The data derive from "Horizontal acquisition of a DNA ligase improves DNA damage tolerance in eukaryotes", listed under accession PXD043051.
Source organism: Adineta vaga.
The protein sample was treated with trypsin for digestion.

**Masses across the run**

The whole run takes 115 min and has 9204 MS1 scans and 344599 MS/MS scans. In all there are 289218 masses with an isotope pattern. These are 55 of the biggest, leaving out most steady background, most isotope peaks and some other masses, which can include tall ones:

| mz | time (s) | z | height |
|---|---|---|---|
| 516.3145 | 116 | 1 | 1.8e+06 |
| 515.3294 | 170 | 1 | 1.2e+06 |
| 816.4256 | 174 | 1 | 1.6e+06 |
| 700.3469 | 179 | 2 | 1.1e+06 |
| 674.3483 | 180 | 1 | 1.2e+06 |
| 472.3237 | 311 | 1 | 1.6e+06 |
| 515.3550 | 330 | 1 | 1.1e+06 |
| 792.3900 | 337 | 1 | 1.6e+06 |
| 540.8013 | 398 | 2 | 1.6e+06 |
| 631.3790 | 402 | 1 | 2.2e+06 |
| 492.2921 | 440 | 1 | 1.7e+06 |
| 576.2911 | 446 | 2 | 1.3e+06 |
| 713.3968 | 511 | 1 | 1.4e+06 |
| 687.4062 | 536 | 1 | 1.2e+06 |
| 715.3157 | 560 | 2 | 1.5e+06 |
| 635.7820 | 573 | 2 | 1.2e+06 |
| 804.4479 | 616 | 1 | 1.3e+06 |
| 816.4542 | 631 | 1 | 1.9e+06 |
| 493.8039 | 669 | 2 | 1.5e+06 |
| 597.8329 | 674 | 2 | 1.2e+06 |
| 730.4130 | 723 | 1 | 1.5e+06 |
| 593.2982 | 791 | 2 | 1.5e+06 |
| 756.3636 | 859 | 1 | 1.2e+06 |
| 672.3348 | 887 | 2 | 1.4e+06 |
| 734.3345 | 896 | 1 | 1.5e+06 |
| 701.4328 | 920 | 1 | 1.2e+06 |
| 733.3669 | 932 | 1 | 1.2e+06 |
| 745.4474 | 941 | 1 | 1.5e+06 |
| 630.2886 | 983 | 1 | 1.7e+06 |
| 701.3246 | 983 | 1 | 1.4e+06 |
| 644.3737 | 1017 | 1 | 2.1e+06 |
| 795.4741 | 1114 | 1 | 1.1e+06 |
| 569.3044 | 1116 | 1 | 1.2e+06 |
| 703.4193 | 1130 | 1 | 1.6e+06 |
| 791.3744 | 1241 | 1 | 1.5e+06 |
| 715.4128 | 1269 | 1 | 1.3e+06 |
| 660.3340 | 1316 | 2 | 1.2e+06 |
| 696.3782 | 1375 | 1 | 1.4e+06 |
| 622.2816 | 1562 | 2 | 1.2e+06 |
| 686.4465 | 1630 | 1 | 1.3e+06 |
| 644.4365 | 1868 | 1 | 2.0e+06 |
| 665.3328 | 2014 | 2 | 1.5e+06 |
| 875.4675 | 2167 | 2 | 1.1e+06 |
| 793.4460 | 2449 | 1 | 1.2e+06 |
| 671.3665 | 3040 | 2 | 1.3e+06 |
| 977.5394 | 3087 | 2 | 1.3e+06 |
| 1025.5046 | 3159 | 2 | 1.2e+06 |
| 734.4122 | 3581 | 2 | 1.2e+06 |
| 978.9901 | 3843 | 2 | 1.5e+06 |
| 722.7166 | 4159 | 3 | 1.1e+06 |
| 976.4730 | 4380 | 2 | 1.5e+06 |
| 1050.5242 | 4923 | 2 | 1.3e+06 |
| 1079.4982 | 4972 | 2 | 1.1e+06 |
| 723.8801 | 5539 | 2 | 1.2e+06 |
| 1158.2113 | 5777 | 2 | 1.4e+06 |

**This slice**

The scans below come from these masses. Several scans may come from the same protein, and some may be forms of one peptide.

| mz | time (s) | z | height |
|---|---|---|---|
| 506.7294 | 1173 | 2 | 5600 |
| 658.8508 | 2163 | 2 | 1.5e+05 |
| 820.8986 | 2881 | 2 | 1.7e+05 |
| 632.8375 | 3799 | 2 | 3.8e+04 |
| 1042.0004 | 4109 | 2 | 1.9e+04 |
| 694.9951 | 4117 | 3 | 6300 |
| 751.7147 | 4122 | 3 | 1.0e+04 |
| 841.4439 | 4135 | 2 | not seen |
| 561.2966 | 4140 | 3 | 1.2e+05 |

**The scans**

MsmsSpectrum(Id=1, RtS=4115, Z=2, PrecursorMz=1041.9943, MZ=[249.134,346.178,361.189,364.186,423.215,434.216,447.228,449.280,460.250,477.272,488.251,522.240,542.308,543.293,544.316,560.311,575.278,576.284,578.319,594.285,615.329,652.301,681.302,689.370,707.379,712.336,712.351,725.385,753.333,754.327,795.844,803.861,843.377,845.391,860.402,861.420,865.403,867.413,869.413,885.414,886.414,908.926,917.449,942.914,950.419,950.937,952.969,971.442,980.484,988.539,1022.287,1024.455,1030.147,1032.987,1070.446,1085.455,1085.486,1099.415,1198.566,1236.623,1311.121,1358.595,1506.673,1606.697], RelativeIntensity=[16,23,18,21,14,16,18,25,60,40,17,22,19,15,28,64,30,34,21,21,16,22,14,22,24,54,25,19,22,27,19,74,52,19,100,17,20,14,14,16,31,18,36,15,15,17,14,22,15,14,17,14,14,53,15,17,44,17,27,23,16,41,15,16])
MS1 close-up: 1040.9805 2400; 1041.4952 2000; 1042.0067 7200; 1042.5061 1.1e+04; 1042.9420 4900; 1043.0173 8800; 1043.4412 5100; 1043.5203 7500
Candidates:
#1 YSILTFC[+57.0215]INQMHDGVER (firm)
Ion assignments: 460.250 -> y4, 575.278 -> y5 +D, 712.336 -> y6 +H, 843.377 -> y7 +M, 971.442 -> y8 +Q, 1085.486 -> y9 +N, 1198.566 -> y10 +I, 1358.595 -> y11 +C[+57.0215], 753.333 -> y12++ +F, 1606.697 -> y13 +T, 803.861 -> y13++, 860.402 -> y14++ +L, 364.186 -> b3 +YSI, 477.272 -> b4 +L, 578.319 -> b5 +T, 725.385 -> b6 +F, 885.414 -> b7 +C[+57.0215], 346.178 -> b3-H2O, 560.311 -> b5-H2O, 707.379 -> b6-H2O, 867.413 -> b7-H2O, 980.484 -> b8-H2O, 1032.987 -> precursor-H2O++, 522.240 -> int LTFC[+57.0215]

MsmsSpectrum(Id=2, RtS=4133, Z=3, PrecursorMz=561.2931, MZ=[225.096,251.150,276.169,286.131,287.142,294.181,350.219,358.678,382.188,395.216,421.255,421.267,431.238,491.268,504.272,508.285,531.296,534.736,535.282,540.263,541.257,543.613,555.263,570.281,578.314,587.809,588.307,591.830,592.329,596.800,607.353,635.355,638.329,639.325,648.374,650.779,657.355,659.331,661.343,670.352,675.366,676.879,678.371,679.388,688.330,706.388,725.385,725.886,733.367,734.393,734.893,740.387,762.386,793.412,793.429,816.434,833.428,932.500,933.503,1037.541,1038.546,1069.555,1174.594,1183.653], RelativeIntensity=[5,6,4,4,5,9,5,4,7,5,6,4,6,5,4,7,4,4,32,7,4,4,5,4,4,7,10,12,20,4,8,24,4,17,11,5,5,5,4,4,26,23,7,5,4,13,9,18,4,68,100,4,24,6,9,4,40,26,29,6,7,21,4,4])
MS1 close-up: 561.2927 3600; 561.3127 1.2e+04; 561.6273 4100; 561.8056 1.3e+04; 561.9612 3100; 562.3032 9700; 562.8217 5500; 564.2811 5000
Candidates:
#1 DVDGIIHVASPFHFK (firm)
Ion assignments: 294.181 -> y2 +FK, 431.238 -> y3 +H, 578.314 -> y4 +F, 675.366 -> y5 +P, 762.386 -> y6 +S, 833.428 -> y7 +A, 932.500 -> y8 +V, 1069.555 -> y9 +H, 535.282 -> y9++, 591.830 -> y10++ +I, 648.374 -> y11++ +I, 676.879 -> y12++ +G, 734.393 -> y13++ +D, 276.169 -> y2-H2O, 725.385 -> y13-H2O++, 725.886 -> y13-NH3++, 251.150 -> int IH, 350.219 -> int IHV, 382.188 -> int PFH, 421.255 -> int GIIH, 734.893 -> y13++ 13C, 933.503 -> y8 13C

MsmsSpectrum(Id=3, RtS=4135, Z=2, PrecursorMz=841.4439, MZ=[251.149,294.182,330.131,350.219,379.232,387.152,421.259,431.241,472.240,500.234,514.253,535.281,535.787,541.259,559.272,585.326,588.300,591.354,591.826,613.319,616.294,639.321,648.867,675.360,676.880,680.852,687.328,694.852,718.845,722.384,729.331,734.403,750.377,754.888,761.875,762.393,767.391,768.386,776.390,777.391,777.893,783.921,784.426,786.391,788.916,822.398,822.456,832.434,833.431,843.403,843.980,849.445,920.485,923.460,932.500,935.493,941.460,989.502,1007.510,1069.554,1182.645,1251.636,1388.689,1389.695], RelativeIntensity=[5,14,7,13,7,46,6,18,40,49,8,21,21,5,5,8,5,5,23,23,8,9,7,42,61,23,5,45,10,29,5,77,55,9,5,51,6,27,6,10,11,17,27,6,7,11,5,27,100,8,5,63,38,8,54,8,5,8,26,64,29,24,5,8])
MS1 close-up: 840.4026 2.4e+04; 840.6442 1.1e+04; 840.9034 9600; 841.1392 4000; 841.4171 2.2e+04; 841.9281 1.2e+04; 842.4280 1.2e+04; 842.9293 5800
Same neutral mass as scan 2, at another charge and at about the same time. Shared peaks include scan 2's y5, y6, y7, y8, y9, y9++, y10++ and y12++.
Candidates:
#1 DVDGIIHVASPFHFK (firm)
Ion assignments: 294.182 -> y2 +FK, 431.241 -> y3 +H, 675.360 -> y5 +PF, 762.393 -> y6 +S, 833.431 -> y7 +A, 932.500 -> y8 +V, 1069.554 -> y9 +H, 535.281 -> y9++, 1182.645 -> y10 +I, 591.826 -> y10++, 676.880 -> y12++ +GI, 783.921 -> y14++ +VD, 330.131 -> b3 +DVD, 387.152 -> b4 +G, 500.234 -> b5 +I, 613.319 -> b6 +I, 750.377 -> b7 +H, 849.445 -> b8 +V, 920.485 -> b9 +A, 1007.510 -> b10 +S, 1251.636 -> b12 +PF, 1388.689 -> b13 +H, 694.852 -> b13++, 768.386 -> b14++ +F, 989.502 -> b10-H2O, 472.240 -> a5, 585.326 -> a6, 722.384 -> a7, 832.434 -> precursor-H2O++, 251.149 -> int IH, 350.219 -> int IHV, 421.259 -> int GIIH, 535.787 -> y9++ 13C, 784.426 -> y14++ 13C, 1389.695 -> b13 13C

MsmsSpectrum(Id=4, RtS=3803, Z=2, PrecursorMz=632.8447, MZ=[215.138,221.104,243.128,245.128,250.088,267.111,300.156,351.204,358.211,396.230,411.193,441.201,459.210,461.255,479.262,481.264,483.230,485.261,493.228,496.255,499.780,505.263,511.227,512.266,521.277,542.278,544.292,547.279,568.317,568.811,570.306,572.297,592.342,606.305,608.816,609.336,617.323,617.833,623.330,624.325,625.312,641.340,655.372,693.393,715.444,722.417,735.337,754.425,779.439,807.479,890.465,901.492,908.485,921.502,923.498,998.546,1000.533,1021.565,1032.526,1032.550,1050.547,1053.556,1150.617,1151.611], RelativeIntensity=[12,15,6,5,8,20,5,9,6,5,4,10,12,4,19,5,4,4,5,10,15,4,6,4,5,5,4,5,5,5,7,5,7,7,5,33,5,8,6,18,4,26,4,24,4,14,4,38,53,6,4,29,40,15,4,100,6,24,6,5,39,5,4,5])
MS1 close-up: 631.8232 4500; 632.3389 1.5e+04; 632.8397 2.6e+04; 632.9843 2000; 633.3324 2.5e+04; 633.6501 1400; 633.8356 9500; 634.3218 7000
Candidates:
#1 TIEDLTIQFGK (firm)
Ion assignments: 351.204 -> y3 +FGK, 479.262 -> y4 +Q, 592.342 -> y5 +I, 693.393 -> y6 +T, 921.502 -> y8 +DL, 461.255 -> y8++, 1050.547 -> y9 +E, 215.138 -> b2 +TI, 459.210 -> b4 +ED, 572.297 -> b5 +L, 1032.526 -> y9-H2O, 441.201 -> b4-H2O, 624.325 -> precursor-NH3++
Apparently also in the isolation window: IEIEGIIYASR, charge 2, m/z 632.34; its peaks: 485.261 -> b4, 496.255 -> y4, 609.336 -> y5, 722.417 -> y6, 779.439 -> y7, 908.485 -> y8, 1021.565 -> y9, 1150.617 -> y10

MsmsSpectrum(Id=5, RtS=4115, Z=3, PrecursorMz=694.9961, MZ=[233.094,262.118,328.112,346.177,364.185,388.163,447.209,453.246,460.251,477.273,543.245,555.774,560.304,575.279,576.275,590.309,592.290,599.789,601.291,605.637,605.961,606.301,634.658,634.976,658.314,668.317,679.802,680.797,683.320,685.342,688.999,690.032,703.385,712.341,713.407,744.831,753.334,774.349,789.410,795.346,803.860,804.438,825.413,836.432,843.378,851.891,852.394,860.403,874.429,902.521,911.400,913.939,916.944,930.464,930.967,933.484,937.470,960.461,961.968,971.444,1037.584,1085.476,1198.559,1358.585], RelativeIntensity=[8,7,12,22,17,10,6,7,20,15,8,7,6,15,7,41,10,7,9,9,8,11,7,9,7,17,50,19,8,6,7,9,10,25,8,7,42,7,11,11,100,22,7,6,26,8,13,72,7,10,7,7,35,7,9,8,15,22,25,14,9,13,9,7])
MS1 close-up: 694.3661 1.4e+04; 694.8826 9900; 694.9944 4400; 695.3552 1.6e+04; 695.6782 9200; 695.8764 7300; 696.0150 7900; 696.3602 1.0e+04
The same neutral mass as scan 1, at another charge and at about the same time. The peaks in common include that scan's y7, y8, y9, y10, y11, y12++, y13++ and y14++.
Candidates:
#1 YSILTFC[+57.0215]INQMHDGVER (firm)
Ion assignments: 460.251 -> y4, 575.279 -> y5 +D, 712.341 -> y6 +H, 843.378 -> y7 +M, 971.444 -> y8 +Q, 1085.476 -> y9 +N, 543.245 -> y9++, 1198.559 -> y10 +I, 599.789 -> y10++, 1358.585 -> y11 +C[+57.0215], 679.802 -> y11++, 753.334 -> y12++ +F, 803.860 -> y13++ +T, 860.403 -> y14++ +L, 916.944 -> y15++ +I, 960.461 -> y16++ +S, 364.185 -> b3 +YSI, 477.273 -> b4 +L, 744.831 -> y12-NH3++, 795.346 -> y13-NH3++, 851.891 -> y14-NH3++, 233.094 -> b2-H2O, 346.177 -> b3-H2O, 560.304 -> b5-H2O, 688.999 -> precursor-H2O+++, 388.163 -> int C[+57.0215]IN, 852.394 -> y14-NH3++ 13C

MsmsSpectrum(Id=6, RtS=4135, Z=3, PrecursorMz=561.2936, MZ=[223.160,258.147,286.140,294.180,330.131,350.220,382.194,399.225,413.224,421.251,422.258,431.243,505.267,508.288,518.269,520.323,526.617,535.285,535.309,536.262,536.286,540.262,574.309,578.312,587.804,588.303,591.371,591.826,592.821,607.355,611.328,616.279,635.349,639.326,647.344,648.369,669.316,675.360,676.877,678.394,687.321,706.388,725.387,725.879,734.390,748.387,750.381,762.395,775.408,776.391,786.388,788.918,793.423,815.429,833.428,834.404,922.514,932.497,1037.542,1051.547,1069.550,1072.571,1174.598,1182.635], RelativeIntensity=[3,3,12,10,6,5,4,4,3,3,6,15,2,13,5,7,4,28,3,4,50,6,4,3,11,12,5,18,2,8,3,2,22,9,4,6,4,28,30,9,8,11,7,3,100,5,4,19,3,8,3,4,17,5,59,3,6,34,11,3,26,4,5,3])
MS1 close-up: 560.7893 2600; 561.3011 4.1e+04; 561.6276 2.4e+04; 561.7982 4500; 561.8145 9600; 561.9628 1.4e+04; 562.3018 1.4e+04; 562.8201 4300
Same precursor as scan 2 and at about the same time. Recurring here: that scan's y7, y8, y9, y9++, y10++, y11++, y12++ and y13++.
Candidates:
#1 DVDGIIHVASPFHFK (firm)
Ion assignments: 294.180 -> y2 +FK, 431.243 -> y3 +H, 578.312 -> y4 +F, 675.360 -> y5 +P, 762.395 -> y6 +S, 833.428 -> y7 +A, 932.497 -> y8 +V, 1069.550 -> y9 +H, 535.285 -> y9++, 1182.635 -> y10 +I, 591.826 -> y10++, 648.369 -> y11++ +I, 676.877 -> y12++ +G, 734.390 -> y13++ +D, 330.131 -> b3 +DVD, 750.381 -> b7, 815.429 -> y7-H2O, 1051.547 -> y9-H2O, 725.387 -> y13-H2O++, 725.879 -> y13-NH3++, 775.408 -> y14-NH3++, 258.147 -> int VAS, 286.140 -> int DGI, 350.220 -> int IHV, 399.225 -> int DGII

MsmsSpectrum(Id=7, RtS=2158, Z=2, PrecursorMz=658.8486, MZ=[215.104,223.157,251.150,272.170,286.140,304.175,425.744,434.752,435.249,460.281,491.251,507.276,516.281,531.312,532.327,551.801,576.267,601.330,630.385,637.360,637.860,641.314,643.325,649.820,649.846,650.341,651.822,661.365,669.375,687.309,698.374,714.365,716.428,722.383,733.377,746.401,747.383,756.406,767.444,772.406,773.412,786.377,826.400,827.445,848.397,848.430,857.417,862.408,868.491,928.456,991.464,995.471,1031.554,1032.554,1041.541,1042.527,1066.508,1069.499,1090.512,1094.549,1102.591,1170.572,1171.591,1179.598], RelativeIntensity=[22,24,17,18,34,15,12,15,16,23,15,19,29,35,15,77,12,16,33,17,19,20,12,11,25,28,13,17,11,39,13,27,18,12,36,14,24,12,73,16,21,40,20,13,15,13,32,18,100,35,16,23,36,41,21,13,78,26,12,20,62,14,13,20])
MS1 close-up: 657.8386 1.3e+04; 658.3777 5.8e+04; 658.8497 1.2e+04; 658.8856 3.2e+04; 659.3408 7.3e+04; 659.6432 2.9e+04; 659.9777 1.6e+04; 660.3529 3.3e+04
Candidates: unidentified

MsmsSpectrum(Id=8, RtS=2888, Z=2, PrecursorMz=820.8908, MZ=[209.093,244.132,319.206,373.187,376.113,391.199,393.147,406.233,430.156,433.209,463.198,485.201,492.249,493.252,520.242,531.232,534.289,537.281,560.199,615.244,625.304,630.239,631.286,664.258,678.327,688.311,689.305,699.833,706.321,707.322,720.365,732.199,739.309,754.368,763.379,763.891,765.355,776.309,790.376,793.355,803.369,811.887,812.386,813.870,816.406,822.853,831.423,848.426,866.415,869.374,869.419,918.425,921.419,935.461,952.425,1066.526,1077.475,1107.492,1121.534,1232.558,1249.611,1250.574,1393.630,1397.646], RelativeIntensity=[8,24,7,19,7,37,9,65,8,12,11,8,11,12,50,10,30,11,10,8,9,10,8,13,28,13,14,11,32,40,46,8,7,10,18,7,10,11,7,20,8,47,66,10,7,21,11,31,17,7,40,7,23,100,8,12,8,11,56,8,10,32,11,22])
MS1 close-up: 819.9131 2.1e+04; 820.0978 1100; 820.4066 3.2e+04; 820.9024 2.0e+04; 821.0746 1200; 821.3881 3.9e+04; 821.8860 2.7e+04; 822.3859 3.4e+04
Candidates:
#1 DKFEWSQWQSATK (firm)
Ion assignments: 406.233 -> y4, 534.289 -> y5 +Q, 720.365 -> y6 +W, 848.426 -> y7 +Q, 935.461 -> y8 +S, 1121.534 -> y9 +W, 1250.574 -> y10 +E, 1397.646 -> y11 +F, 763.379 -> y12++ +K, 244.132 -> b2 +DK, 391.199 -> b3 +F, 520.242 -> b4 +E, 706.321 -> b5 +W, 793.355 -> b6 +S, 921.419 -> b7 +Q, 1107.492 -> b8 +W, 1393.630 -> b11 +QSA, 918.425 -> y8-NH3, 1232.558 -> y10-H2O, 754.368 -> y12-H2O++, 373.187 -> b3-H2O, 688.311 -> b5-H2O, 689.305 -> b5-NH3, 492.249 -> a4, 678.327 -> a5, 765.355 -> a6, 811.887 -> precursor-H2O++, 812.386 -> precursor-NH3++, 463.198 -> int FEW

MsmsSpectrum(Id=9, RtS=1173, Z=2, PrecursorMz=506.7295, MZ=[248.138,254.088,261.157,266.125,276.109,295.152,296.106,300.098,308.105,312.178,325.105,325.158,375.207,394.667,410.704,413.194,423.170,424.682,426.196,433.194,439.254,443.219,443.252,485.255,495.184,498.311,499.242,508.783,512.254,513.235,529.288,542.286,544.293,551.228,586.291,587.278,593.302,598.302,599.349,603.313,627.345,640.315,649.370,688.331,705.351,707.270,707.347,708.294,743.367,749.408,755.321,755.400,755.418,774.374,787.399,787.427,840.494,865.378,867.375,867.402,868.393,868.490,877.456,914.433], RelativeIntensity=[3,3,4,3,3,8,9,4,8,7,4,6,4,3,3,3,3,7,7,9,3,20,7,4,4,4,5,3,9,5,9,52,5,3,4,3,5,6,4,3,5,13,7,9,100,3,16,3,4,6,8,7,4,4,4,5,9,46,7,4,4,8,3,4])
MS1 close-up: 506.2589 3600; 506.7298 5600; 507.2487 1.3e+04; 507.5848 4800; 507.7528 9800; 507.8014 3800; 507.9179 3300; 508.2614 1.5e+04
Candidates:
#1 FC[+57.0215]YVMHR (firm)
Ion assignments: 312.178 -> y2 +HR, 443.219 -> y3 +M, 542.286 -> y4 +V, 705.351 -> y5 +Y, 865.378 -> y6 +C[+57.0215], 433.194 -> y6++, 308.105 -> b2 +FC[+57.0215], 295.152 -> y2-NH3, 426.196 -> y3-NH3, 688.331 -> y5-NH3, 424.682 -> y6-NH3++, 423.170 -> int C[+57.0215]YV

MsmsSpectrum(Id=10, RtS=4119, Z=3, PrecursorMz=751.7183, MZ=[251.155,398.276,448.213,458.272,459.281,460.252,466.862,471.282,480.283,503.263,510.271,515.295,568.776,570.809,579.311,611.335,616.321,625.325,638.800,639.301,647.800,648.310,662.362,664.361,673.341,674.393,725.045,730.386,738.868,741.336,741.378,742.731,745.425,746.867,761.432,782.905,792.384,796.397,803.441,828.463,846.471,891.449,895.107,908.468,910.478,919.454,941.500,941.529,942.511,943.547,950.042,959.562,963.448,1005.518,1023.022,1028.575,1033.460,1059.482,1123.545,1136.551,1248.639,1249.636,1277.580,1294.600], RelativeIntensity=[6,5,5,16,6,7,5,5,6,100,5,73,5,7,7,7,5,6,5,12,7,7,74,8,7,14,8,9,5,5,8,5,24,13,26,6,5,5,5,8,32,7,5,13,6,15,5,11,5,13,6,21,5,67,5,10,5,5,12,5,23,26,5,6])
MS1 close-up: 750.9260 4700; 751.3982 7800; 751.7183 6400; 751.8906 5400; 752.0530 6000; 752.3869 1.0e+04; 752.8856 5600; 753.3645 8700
Candidates:
#1 KP[+15.9949]AFTIATIC[+57.0215]EPMVYGPSVR (fair)
Ion assignments: 458.272 -> y4, 515.295 -> y5 +G, 908.468 -> y8 +MVY, 1005.518 -> y9 +P, 503.263 -> y9++, 1294.600 -> y11 +C[+57.0215]E, 647.800 -> y11++, 460.252 -> b4, 674.393 -> b6 +TI, 745.425 -> b7 +A, 846.471 -> b8 +T, 959.562 -> b9 +I, 480.283 -> b9++, 1248.639 -> b11 +C[+57.0215]E, 673.341 -> b12++ +P, 738.868 -> b13++ +M, 891.449 -> y8-NH3, 1277.580 -> y11-NH3, 638.800 -> y11-H2O++, 828.463 -> b8-H2O, 471.282 -> b9-H2O++, 1249.636 -> b11 13C

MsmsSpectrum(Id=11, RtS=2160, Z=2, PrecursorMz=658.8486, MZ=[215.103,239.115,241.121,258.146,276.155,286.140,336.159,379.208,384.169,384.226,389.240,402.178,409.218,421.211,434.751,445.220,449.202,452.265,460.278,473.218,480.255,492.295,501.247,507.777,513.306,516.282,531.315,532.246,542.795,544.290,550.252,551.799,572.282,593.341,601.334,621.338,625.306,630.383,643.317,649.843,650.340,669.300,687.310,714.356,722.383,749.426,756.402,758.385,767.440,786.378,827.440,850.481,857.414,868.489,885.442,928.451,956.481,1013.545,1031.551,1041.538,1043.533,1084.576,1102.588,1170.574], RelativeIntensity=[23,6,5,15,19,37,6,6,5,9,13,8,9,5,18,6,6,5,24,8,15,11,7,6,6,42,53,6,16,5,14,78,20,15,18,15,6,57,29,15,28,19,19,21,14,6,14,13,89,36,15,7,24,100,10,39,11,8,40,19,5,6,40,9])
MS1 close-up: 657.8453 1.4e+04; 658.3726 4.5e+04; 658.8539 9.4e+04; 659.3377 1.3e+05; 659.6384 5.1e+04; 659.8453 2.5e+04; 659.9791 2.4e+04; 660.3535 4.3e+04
Candidates: none found

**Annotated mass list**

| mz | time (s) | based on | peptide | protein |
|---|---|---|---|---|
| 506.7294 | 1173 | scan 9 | FC[+57.0215]YVMHR | Huntingtin-interacting protein 1 (A0A815KPT8) |
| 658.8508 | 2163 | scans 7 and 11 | unknown | - |
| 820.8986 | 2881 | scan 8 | DKFEWSQWQSATK | Huntingtin-interacting protein 1 (A0A815KPT8) |
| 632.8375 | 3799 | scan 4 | TIEDLTIQFGK | NAD-dependent epimerase/dehydratase domain-containing protein (A0A815SZQ0) |
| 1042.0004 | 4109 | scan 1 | YSILTFC[+57.0215]INQMHDGVER | a variant or close relative of Huntingtin-interacting protein 1 (A0A815KPT8) |
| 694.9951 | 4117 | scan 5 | YSILTFC[+57.0215]INQMHDGVER | a variant or close relative of Huntingtin-interacting protein 1 (A0A815KPT8) |
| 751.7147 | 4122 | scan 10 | KP[+15.9949]AFTIATIC[+57.0215]EPMVYGPSVR (uncertain) | NAD-dependent epimerase/dehydratase domain-containing protein (A0A815SZQ0), if the peptide is right |
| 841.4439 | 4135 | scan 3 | DVDGIIHVASPFHFK | NAD-dependent epimerase/dehydratase domain-containing protein (A0A815SZQ0) |
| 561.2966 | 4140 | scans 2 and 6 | DVDGIIHVASPFHFK | NAD-dependent epimerase/dehydratase domain-containing protein (A0A815SZQ0) |

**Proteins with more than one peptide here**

- Scans 1, 5, 8 and 9: 3 peptides of Huntingtin-interacting protein 1 (QVE165_LOCUS36490, A0A815KPT8, Adineta steineri) or of its close relatives.
- Scans 2, 3, 4 and 6: 2 peptides of NAD-dependent epimerase/dehydratase domain-containing protein (XAT740_LOCUS39398, A0A815SZQ0, Adineta ricciae). These scans cover residues 73-87 and 332-342 of its 349 residues. Scan 10 may belong here too.